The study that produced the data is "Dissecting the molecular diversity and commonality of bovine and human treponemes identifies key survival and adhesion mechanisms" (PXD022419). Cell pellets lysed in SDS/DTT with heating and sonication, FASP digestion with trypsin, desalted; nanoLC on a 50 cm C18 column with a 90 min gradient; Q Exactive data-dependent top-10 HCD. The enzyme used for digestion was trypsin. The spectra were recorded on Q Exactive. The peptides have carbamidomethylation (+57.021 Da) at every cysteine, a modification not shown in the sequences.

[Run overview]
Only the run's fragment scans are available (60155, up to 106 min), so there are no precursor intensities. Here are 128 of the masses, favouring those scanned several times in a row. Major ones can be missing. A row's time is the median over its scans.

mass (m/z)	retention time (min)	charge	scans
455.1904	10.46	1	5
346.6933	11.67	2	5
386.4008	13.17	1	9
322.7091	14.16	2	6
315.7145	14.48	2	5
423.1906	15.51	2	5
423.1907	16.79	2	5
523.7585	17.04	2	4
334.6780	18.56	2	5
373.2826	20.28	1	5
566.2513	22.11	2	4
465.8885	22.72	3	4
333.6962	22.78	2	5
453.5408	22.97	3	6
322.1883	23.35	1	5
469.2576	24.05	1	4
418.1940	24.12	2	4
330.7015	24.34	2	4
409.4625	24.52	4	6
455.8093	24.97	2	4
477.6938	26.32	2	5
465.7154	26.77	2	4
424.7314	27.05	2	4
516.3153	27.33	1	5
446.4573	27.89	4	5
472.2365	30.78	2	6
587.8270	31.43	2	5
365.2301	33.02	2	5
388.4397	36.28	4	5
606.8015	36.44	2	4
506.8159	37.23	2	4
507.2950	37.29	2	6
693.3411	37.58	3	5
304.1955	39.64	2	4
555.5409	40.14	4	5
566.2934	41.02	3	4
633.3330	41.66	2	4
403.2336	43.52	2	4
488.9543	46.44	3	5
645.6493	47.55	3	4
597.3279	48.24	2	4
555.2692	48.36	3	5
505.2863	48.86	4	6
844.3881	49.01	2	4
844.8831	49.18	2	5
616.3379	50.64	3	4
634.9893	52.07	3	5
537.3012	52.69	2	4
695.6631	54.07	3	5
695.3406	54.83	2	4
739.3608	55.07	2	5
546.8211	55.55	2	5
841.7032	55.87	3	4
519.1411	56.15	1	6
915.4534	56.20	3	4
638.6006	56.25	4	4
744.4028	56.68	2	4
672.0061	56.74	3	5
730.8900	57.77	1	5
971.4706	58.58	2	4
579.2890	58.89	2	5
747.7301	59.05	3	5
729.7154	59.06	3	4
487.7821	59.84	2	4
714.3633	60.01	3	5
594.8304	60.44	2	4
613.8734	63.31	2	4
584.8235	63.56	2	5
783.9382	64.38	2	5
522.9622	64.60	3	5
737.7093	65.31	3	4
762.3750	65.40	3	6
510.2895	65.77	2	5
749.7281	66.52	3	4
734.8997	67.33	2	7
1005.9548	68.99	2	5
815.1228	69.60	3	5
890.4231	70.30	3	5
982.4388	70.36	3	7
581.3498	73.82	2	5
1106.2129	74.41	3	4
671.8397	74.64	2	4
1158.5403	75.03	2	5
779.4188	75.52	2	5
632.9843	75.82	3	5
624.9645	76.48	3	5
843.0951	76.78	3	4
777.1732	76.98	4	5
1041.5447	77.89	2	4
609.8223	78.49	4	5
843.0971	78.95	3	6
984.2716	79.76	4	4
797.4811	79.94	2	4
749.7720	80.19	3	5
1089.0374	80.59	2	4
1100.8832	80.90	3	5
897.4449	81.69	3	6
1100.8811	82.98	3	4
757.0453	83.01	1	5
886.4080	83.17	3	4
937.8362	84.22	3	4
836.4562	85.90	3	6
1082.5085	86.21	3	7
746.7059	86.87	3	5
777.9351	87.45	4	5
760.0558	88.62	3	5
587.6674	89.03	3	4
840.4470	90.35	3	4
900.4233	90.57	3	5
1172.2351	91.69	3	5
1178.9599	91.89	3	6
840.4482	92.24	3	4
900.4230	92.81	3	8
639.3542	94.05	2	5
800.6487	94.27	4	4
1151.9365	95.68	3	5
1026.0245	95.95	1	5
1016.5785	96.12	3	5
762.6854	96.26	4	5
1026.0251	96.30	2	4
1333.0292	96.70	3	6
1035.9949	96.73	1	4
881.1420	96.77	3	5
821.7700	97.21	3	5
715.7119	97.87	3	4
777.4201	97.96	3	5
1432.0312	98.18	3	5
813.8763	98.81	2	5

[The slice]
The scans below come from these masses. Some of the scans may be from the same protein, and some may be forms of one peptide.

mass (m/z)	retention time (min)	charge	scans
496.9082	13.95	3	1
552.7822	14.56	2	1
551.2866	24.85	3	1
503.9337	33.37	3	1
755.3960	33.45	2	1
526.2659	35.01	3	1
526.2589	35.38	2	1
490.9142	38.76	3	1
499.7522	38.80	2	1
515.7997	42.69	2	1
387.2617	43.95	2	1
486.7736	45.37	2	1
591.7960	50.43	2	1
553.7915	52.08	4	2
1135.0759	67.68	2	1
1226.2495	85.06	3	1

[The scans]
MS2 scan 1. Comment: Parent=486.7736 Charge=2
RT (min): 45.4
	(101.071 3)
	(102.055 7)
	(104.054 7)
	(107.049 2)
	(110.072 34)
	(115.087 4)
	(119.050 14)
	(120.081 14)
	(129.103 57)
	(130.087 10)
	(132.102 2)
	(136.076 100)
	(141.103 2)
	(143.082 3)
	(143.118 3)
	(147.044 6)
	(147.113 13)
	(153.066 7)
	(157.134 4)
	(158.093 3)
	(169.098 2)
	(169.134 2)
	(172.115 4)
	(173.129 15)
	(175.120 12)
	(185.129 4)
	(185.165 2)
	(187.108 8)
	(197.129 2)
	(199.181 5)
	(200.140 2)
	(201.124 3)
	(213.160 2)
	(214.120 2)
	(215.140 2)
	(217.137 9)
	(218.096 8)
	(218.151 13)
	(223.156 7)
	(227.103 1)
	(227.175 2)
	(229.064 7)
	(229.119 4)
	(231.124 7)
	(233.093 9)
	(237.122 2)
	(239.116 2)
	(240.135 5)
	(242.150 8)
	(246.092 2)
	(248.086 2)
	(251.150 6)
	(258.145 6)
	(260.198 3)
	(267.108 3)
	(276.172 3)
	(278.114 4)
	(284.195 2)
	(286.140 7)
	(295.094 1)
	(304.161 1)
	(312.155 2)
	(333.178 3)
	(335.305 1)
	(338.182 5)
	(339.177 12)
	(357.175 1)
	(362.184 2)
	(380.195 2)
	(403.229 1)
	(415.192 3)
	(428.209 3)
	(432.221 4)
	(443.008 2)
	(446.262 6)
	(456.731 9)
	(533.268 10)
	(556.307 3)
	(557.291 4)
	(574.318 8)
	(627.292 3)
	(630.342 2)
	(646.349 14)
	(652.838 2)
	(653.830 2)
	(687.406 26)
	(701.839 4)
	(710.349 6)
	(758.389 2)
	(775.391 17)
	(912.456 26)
Marked peaks: 101.071 -> Imm-Q, 129.103 -> y1-H2O, 130.087 -> y1-NH3, 147.113 -> y1, 200.140 -> y2-H2O, 201.124 -> y2-NH3, 218.151 -> y2, 258.145 -> a3, 286.140 -> b3, 333.178 -> y3, 446.262 -> y4, 556.307 -> y5-H2O, 557.291 -> y5-NH3, 574.318 -> y5, 687.406 -> y6
Best hit: DGIIQLDAK - secure, 99%

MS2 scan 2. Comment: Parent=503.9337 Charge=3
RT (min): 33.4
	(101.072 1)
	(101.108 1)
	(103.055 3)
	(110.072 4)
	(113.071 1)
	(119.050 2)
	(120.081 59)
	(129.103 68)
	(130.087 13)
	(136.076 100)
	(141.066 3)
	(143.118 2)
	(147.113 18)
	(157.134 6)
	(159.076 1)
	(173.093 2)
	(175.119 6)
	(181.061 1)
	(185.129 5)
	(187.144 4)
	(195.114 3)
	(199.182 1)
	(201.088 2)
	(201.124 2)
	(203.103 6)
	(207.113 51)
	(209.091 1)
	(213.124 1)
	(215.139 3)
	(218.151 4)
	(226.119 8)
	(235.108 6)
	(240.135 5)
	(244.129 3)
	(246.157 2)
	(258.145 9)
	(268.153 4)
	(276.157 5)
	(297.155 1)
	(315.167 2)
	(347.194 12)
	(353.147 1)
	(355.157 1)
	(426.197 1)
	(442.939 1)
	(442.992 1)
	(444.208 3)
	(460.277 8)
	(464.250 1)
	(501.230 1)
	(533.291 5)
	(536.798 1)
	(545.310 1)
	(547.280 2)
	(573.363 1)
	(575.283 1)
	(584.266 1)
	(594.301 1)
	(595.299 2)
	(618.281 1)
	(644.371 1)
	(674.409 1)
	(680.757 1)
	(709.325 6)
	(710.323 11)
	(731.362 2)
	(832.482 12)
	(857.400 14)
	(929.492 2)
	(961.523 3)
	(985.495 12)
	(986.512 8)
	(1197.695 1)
Marked peaks: 101.108 -> Imm-K, 129.103 -> y1-H2O, 130.087 -> y1-NH3, 136.076 -> Imm-Y, 141.066 -> int(GT-H2O), 147.113 -> y1, 157.134 -> int(LA-CO), 159.076 -> int(GT), 173.093 -> int(AE-CO), 185.129 -> int(LA), 187.144 -> int(TL-CO), 201.088 -> int(AE), 203.103 -> int(TT), 207.113 -> a2, 215.139 -> int(TL), 235.108 -> b2, 244.129 -> int(DK), 258.145 -> y2-H2O, 276.157 -> y2, 315.167 -> int(ADK), 347.194 -> y3, 444.208 -> int(ADKE), 460.277 -> y4, 536.798 -> y10-NH3++, 545.310 -> y10++, 573.363 -> y5, 674.409 -> y6, 832.482 -> y8, 961.523 -> y9
Best hit: AYADKEGTTLLAEK - secure, 99%

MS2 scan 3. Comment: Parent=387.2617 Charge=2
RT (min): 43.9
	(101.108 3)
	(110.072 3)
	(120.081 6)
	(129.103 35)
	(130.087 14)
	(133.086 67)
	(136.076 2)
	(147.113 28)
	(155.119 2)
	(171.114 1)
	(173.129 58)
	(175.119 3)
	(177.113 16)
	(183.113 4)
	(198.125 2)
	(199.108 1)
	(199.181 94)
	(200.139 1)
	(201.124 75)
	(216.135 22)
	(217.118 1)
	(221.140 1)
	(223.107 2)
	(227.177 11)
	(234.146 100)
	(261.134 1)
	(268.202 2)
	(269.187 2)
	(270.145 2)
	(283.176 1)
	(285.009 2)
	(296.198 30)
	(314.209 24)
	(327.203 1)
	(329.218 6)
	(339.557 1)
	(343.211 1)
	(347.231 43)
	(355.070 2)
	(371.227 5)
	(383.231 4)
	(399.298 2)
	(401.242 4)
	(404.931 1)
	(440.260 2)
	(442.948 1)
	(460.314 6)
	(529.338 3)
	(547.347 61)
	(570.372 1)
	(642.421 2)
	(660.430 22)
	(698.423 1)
Marked peaks: 101.108 -> Imm-K, 129.103 -> y1-H2O, 130.087 -> y1-NH3, 147.113 -> y1, 173.129 -> int(IS-CO), 183.113 -> int(IS-H2O), 199.181 -> a2, 201.124 -> int(IS), 216.135 -> y2-H2O, 217.118 -> y2-NH3, 227.177 -> b2, 234.146 -> y2, 296.198 -> b3-H2O, 314.209 -> b3, 329.218 -> y3-H2O, 347.231 -> y3, 401.242 -> int(SLLS), 460.314 -> y4, 529.338 -> y5-H2O, 547.347 -> y5, 642.421 -> y6-H2O, 660.430 -> y6
Best hit: IISLLSK - secure, 99%

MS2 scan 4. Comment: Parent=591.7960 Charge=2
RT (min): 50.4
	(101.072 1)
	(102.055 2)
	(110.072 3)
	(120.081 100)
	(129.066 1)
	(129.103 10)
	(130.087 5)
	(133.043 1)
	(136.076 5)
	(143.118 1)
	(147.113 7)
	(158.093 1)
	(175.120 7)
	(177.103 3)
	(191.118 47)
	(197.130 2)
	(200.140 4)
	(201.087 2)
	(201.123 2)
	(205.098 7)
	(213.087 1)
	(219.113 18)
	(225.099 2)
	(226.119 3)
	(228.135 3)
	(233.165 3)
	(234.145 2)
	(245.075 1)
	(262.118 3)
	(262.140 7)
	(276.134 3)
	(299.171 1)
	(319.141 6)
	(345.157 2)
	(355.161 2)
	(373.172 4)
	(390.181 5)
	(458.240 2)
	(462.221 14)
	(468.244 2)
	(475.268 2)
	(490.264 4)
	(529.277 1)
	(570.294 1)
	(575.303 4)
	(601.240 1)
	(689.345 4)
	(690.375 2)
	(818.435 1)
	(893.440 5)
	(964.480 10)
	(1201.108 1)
Marked peaks: 101.072 -> int(AG-CO), 102.055 -> Imm-E, 120.081 -> Imm-F, 129.066 -> int(AG), 129.103 -> y1-H2O, 130.087 -> y1-NH3, 147.113 -> y1, 177.103 -> int(GF-CO), 191.118 -> a2, 200.140 -> int(NI-CO), 201.087 -> int(AE), 205.098 -> int(GF), 219.113 -> b2, 228.135 -> int(NI), 245.075 -> int(ED), 262.118 -> int(FN), 262.140 -> y2, 276.134 -> int(FAG), 299.171 -> int(NIA), 319.141 -> int(GFN), 373.172 -> y3-H2O, 390.181 -> int(AGFN), 462.221 -> y4, 575.303 -> y5, 689.345 -> y6, 893.440 -> y8, 964.480 -> y9
Best hit: AFAGFNIAEDK - secure, 99%

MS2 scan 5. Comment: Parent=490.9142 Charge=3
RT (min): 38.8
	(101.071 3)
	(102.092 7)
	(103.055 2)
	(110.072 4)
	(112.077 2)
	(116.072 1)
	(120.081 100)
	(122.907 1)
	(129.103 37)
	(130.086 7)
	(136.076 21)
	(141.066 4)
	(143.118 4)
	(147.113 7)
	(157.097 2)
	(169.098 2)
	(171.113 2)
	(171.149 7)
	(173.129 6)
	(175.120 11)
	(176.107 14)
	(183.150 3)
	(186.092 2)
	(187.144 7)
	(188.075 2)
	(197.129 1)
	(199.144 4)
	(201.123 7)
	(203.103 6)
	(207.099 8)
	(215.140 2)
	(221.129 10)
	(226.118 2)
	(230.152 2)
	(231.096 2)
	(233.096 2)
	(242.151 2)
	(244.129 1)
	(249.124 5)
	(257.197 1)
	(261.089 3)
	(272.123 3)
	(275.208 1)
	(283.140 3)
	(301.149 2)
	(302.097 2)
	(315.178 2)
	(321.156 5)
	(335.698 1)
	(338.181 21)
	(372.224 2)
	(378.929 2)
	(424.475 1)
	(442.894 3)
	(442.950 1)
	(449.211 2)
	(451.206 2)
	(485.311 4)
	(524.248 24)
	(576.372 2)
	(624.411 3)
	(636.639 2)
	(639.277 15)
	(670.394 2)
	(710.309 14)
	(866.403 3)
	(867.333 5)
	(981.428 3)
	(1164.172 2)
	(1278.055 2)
Marked peaks: 120.081 -> Imm-F, 129.103 -> int(GV-CO), 136.076 -> Imm-Y, 143.118 -> int(VA-CO), 157.097 -> int(GV), 171.113 -> int(VA), 175.120 -> y1, 187.144 -> int(TI-CO), 197.129 -> int(TI-H2O), 215.140 -> int(TI), 221.129 -> a2, 244.129 -> int(KD), 249.124 -> b2, 272.123 -> int(DGV), 301.149 -> int(KDG), 302.097 -> int(DGE), 321.156 -> y2-NH3, 338.181 -> y2, 449.211 -> y3-H2O, 524.248 -> y4, 639.277 -> y5, 710.309 -> y6, 866.403 -> y8, 981.428 -> y9
Best hit: FTIKDGVADGEYR - secure, 99%

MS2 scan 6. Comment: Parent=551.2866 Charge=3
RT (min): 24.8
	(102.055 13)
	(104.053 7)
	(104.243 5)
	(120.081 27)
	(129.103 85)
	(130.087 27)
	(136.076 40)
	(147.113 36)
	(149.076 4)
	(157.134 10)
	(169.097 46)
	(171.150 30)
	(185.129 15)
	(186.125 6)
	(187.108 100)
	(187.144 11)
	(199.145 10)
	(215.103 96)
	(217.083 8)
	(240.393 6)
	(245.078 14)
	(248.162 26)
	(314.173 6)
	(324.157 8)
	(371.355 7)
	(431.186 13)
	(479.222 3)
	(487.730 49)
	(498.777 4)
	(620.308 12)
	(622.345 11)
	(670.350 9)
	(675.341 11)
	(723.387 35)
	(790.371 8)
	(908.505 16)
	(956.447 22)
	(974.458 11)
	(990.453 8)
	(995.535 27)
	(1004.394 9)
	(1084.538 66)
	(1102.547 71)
Marked peaks: 102.055 -> Imm-E, 129.103 -> y1-H2O, 130.087 -> y1-NH3, 147.113 -> y1, 187.108 -> a2, 215.103 -> b2, 248.162 -> y2, 314.173 -> b3, 620.308 -> y12++, 622.345 -> y6, 723.387 -> y7, 908.505 -> y9, 995.535 -> y10
Best hit: VDVVDESGKTATTTTK - secure, 99%

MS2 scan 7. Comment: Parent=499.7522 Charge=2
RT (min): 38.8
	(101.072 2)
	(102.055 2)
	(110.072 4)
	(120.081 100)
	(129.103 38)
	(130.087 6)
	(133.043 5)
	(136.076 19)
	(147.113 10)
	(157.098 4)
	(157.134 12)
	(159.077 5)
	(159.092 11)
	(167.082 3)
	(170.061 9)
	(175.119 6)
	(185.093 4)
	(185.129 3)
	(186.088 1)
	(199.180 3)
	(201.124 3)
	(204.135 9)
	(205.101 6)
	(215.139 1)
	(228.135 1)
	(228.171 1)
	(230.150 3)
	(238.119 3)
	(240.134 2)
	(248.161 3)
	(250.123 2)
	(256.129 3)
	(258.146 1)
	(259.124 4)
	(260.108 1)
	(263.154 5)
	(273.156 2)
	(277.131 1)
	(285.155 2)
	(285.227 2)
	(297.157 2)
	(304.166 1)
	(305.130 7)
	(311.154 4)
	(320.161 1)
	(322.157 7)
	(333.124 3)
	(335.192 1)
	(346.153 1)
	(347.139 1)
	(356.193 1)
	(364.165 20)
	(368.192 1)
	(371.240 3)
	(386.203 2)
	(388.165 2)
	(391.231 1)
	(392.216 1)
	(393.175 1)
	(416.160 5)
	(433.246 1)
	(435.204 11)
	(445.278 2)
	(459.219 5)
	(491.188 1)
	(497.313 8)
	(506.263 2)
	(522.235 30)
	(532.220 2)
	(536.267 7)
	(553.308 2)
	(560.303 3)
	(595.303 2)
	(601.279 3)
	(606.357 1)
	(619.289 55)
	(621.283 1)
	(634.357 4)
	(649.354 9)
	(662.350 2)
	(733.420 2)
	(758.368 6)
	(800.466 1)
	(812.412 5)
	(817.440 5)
Marked peaks: 129.103 -> y1-H2O, 130.087 -> y1-NH3, 136.076 -> Imm-Y, 147.113 -> y1, 159.092 -> Imm-W, 230.150 -> y2-H2O, 248.161 -> y2, 322.157 -> a2, 335.192 -> y3, 392.216 -> y4, 536.267 -> y6, 649.354 -> y7, 812.412 -> y8
Best hit: WYLGSGSTK - secure, 99%
Likely also present: VKYITGAFPSACGK, 3+, precursor 500.26. Ions: 204.135 -> y2, 228.171 -> b2, 364.165 -> y3, 391.231 -> b3, 435.204 -> y4, 522.235 -> y5, 619.289 -> y6, 733.420 -> b7

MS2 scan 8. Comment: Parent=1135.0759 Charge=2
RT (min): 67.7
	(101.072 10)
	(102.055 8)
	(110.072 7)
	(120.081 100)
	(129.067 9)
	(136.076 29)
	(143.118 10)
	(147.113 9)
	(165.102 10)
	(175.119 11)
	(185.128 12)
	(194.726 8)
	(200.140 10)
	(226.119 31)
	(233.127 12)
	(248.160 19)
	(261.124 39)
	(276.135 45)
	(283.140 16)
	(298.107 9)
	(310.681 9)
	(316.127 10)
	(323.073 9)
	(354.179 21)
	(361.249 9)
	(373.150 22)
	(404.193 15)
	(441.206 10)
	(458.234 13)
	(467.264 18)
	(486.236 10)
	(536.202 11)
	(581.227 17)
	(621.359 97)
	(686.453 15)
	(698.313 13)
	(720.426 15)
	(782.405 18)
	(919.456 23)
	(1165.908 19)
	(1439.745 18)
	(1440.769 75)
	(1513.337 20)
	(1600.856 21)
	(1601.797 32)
Marked peaks: 101.072 -> Imm-Q, 136.076 -> Imm-Y, 147.113 -> y1, 248.160 -> y2, 283.140 -> int(PQG), 354.179 -> int(PQGA), 361.249 -> y3, 467.264 -> int(PQGAI), 581.227 -> b5, 621.359 -> y5, 720.426 -> y6
Best hit: DSTNYSPQGAITVDVVPYITK selected as M+1 - favoured, 80%

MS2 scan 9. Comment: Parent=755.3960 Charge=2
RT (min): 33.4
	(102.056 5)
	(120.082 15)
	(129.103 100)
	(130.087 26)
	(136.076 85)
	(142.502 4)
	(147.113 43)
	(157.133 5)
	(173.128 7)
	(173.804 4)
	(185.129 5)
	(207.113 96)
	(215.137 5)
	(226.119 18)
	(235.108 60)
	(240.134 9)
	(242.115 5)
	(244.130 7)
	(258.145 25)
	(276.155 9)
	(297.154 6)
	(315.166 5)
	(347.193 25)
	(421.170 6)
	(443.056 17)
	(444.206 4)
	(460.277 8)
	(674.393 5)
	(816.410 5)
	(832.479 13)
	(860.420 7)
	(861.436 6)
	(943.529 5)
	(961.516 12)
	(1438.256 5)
Same neutral mass as scan 2, in a different charge state and at about the same time. Shared peaks include that scan's b2, y1, y2, y3, y4, y8 and y9.
Marked peaks: 102.056 -> Imm-E, 129.103 -> y1-H2O, 130.087 -> y1-NH3, 136.076 -> Imm-Y, 147.113 -> y1, 157.133 -> int(LA-CO), 185.129 -> int(LA), 207.113 -> a2, 215.137 -> int(TL), 235.108 -> b2, 244.130 -> int(DK), 258.145 -> y2-H2O, 276.155 -> y2, 315.166 -> int(ADK), 347.193 -> y3, 421.170 -> b4, 444.206 -> int(ADKE), 460.277 -> y4, 832.479 -> y8, 961.516 -> y9
Best hit: AYADKEGTTLLAEK - secure, 99%

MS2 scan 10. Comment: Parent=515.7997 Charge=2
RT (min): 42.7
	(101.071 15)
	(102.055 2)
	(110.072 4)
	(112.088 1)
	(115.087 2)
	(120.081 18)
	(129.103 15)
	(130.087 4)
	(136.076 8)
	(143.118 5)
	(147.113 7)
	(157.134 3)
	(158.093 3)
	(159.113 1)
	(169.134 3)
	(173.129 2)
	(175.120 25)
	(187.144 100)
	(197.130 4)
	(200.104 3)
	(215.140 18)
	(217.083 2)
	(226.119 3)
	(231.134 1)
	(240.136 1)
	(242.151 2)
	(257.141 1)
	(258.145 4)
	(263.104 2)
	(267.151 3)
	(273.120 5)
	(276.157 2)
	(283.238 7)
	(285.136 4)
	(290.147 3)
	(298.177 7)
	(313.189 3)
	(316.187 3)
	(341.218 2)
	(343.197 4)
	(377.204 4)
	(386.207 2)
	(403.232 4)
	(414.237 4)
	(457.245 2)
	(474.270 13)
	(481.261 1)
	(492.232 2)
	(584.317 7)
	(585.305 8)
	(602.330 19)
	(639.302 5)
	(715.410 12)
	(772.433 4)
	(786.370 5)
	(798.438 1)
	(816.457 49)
Marked peaks: 101.071 -> Imm-Q, 112.088 -> Imm-R-NH3, 158.093 -> y1-NH3, 175.120 -> y1, 187.144 -> a2, 197.130 -> b2-H2O, 200.104 -> int(QA), 215.140 -> b2, 242.151 -> int(LQ), 273.120 -> y2-NH3, 290.147 -> y2, 298.177 -> b3-H2O, 313.189 -> int(LQA), 316.187 -> b3, 343.197 -> int(TLQ), 386.207 -> y3-NH3, 403.232 -> y3, 414.237 -> int(TLQA), 457.245 -> y4-NH3, 474.270 -> y4, 584.317 -> y5-H2O, 585.305 -> y5-NH3, 602.330 -> y5, 715.410 -> y6, 798.438 -> y7-H2O, 816.457 -> y7
Best hit: TITLQAIDR - secure, 99%

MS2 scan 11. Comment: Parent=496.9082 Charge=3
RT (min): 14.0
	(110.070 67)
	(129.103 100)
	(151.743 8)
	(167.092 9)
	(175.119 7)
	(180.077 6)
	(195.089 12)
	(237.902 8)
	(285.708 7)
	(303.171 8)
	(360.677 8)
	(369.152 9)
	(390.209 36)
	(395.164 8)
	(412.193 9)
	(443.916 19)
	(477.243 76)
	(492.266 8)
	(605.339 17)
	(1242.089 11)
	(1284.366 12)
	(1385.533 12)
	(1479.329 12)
Marked peaks: 110.070 -> Imm-H, 167.092 -> int(GH-CO), 175.119 -> y1, 195.089 -> int(GH), 303.171 -> y6++, 369.152 -> b4, 390.209 -> y4, 395.164 -> int(GHAE), 477.243 -> y5, 605.339 -> y6
Best hit: SSGHAELSDKSGASR - probable, 90%

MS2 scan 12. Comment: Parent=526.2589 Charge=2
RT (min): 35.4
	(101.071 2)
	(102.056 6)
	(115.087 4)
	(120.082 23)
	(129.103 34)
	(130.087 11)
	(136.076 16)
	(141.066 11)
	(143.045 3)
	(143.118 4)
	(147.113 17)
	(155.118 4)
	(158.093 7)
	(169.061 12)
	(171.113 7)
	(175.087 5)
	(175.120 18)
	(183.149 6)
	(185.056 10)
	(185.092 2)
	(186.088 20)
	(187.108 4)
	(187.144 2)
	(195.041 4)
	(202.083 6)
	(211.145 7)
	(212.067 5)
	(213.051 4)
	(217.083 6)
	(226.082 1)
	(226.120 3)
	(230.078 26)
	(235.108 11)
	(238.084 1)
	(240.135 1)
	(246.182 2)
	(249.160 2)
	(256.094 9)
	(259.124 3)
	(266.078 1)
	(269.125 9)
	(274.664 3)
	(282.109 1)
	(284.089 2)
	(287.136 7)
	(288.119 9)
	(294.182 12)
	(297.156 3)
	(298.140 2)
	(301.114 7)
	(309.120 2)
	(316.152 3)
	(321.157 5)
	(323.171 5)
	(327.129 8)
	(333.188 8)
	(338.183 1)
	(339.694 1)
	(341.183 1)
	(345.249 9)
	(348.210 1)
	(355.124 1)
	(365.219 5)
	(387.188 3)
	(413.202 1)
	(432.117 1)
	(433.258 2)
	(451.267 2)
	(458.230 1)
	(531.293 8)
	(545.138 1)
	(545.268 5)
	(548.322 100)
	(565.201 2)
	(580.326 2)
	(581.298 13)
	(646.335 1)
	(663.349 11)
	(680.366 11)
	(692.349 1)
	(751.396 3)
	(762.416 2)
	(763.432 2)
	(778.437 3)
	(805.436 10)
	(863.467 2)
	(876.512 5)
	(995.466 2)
Marked peaks: 102.056 -> Imm-E, 120.082 -> Imm-F, 129.103 -> y1-H2O, 130.087 -> y1-NH3, 147.113 -> y1, 202.083 -> a2, 212.067 -> b2-H2O, 213.051 -> b2-NH3, 230.078 -> b2, 284.089 -> b3-NH3, 288.119 -> int(SEA), 294.182 -> y2, 298.140 -> int(VSE-H2O), 301.114 -> b3, 316.152 -> int(VSE), 355.124 -> b4-NH3, 365.219 -> y3, 387.188 -> int(AVSE), 581.298 -> y5, 680.366 -> y6, 751.396 -> y7
Best hit: DNAAVSEAFK - secure, 99%
Likely also present: ANTVDPLYR, 2+, precursor 524.78. Ions: 175.120 -> y1, 186.088 -> b2, 287.136 -> b3, 338.183 -> y2, 451.267 -> y3, 548.322 -> y4, 663.349 -> y5, 762.416 -> y6, 863.467 -> y7

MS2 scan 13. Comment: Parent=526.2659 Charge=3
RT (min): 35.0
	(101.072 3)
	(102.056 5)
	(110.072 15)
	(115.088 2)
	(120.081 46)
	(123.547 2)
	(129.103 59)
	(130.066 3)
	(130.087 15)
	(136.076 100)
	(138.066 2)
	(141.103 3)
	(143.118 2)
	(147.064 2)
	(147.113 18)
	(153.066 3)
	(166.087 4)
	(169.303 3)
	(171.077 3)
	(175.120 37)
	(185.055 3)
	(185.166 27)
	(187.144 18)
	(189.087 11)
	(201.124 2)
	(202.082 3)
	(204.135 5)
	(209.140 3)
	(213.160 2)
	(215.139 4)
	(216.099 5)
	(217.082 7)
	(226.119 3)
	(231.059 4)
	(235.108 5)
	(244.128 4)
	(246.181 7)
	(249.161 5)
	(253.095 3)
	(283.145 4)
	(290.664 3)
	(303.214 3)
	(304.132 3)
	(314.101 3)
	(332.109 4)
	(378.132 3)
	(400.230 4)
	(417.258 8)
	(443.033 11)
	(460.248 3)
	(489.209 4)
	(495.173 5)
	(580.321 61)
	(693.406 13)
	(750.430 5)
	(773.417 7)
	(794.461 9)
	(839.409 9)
Marked peaks: 120.081 -> Imm-F, 136.076 -> Imm-Y, 171.077 -> b3-H2O++, 175.120 -> y1, 187.144 -> int(TI-CO), 215.139 -> int(TI), 216.099 -> int(NT), 226.119 -> b2-H2O, 231.059 -> int(DD), 244.128 -> b2, 290.664 -> y4++, 303.214 -> y2, 378.132 -> int(DDF), 400.230 -> y3-NH3, 417.258 -> y3, 580.321 -> y4, 693.406 -> y5
Best hit: KDDFYNTIYNKR - secure, 99%

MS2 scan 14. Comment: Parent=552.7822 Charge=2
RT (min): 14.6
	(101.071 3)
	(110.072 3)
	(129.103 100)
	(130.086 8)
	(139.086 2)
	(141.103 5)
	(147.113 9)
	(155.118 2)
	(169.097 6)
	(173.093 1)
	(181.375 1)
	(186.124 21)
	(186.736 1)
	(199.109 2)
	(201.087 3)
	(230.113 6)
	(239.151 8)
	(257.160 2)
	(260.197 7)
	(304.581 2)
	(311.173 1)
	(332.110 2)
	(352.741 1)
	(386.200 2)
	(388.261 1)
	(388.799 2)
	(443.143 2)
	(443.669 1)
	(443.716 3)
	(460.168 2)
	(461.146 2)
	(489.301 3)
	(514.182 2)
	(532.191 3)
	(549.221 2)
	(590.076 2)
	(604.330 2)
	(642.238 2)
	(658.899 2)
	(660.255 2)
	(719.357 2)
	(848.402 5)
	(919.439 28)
Marked peaks: 101.071 -> Imm-Q, 129.103 -> y1-H2O, 130.086 -> y1-NH3, 147.113 -> y1, 169.097 -> b2-NH3, 186.124 -> b2, 239.151 -> b3-H2O, 257.160 -> b3, 260.197 -> y2, 332.110 -> int(DDT), 386.200 -> b4, 388.261 -> y3, 460.168 -> int(DDTQ), 489.301 -> y4, 604.330 -> y5, 719.357 -> y6, 848.402 -> y7, 919.439 -> y8
Best hit: GKAEDDTQIK - secure, 99%

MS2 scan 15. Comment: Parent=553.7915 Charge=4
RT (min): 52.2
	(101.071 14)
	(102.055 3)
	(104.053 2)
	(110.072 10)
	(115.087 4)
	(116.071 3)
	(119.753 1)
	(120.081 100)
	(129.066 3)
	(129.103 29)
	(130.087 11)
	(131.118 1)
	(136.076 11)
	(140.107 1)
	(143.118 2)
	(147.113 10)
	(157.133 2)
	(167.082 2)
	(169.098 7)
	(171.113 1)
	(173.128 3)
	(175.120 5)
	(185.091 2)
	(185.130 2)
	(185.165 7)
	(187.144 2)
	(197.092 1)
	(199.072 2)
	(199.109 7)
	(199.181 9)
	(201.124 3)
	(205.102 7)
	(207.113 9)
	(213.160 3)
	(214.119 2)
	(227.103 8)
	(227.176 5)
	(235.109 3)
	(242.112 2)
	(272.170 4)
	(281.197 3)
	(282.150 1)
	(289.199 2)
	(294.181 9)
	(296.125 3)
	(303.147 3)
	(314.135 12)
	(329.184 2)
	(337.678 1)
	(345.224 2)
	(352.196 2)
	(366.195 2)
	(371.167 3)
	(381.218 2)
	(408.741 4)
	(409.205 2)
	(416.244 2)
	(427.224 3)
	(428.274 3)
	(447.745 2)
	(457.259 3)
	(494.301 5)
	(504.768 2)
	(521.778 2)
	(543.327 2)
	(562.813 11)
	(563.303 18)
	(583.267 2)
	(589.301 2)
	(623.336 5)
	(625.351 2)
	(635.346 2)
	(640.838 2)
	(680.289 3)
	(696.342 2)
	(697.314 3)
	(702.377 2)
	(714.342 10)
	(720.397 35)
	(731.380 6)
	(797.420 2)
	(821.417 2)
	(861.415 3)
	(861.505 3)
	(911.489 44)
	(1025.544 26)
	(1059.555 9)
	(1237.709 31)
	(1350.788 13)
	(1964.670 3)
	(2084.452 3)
Marked peaks: 101.071 -> Imm-Q, 102.055 -> Imm-E, 120.081 -> Imm-F, 129.103 -> y1-H2O, 130.087 -> y1-NH3, 136.076 -> Imm-Y, 147.113 -> y1, 282.150 -> b4++, 294.181 -> y2, 296.125 -> int(PES-H2O), 303.147 -> b2-NH3, 314.135 -> int(PES), 329.184 -> int(LQS), 366.195 -> b6++, 494.301 -> y4, 521.778 -> b9-NH3++, 563.303 -> b4, 623.336 -> y5, 702.377 -> y6-H2O, 720.397 -> y6, 731.380 -> b6, 1059.555 -> b9
Best hit: YRKDPALQSFGQTPESLFK - probable, 90%

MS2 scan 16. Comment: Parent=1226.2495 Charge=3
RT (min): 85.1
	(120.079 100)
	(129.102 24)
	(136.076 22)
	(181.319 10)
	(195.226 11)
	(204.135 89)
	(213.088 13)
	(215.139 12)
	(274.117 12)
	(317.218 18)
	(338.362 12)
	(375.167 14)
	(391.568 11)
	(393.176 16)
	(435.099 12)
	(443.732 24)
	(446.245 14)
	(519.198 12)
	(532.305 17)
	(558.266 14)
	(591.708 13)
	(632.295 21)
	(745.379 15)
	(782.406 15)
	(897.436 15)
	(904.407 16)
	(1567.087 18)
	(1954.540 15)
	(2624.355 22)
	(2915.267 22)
Marked peaks: 120.079 -> Imm-F, 129.102 -> y1-H2O, 136.076 -> Imm-Y, 204.135 -> y2, 213.088 -> int(DP), 215.139 -> int(TL), 274.117 -> b3-H2O, 317.218 -> y3, 375.167 -> b4-H2O, 393.176 -> b4, 532.305 -> y5, 632.295 -> int(PEYEL), 745.379 -> int(PEYELL), 782.406 -> y7, 897.436 -> y8, 904.407 -> b9
Best hit: GSFTLDPDASPEYELLGFQAVAEDAGVDSYNTIGK - uncertain, 60%

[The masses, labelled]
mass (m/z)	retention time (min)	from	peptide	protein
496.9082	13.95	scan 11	SSGHAELSDKSGASR	Ig-like domain-containing protein (A0AAE6IS66)
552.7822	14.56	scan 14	GKAEDDTQIK	Ig-like domain-containing protein (A0AAE6IS66)
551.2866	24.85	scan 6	VDVVDESGKTATTTTK	Ig-like domain-containing protein (A0AAE6IS66)
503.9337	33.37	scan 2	AYADKEGTTLLAEK	Ig-like domain-containing protein (A0AAE6IS66)
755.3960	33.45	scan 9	AYADKEGTTLLAEK	Ig-like domain-containing protein (A0AAE6IS66)
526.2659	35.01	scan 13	KDDFYNTIYNKR	Ig-like domain-containing protein (A0AAE6IS66)
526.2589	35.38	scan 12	DNAAVSEAFK	Ig-like domain-containing protein (A0AAE6IS66)
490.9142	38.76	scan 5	FTIKDGVADGEYR	a variant or close relative of Ig-like domain-containing protein (A0AAE6IS66)
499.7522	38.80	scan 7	WYLGSGSTK	a variant or close relative of Ig-like domain-containing protein (A0AAE6IS66)
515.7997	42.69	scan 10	TITLQAIDR	a variant or close relative of Ig-like domain-containing protein (A0AAE6IS66)
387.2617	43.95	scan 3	IISLLSK	Ig-like domain-containing protein (A0AAE6IS66)
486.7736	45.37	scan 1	DGIIQLDAK	Ig-like domain-containing protein (A0AAE6IS66)
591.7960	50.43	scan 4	AFAGFNIAEDK	Ig-like domain-containing protein (A0AAE6IS66)
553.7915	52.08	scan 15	YRKDPALQSFGQTPESLFK	Ig-like domain-containing protein (A0AAE6IS66)
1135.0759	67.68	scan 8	DSTNYSPQGAITVDVVPYITK selected as M+1 (uncertain)	a variant or close relative of Ig-like domain-containing protein (A0AAE6IS66), if the peptide is right
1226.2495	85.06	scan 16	GSFTLDPDASPEYELLGFQAVAEDAGVDSYNTIGK (uncertain)	Ig-like domain-containing protein (A0AAE6IS66), if the peptide is right

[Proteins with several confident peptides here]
- Scans 1, 2, 3, 4, 5, 6, 7, 9, 10, 11, 12, 13, 14 and 15: 13 peptides of Ig-like domain-containing protein (FUT82_04270, A0AAE6IS66, Treponema phagedenis) or of its close relatives. Scans 8 and 16 may belong here too.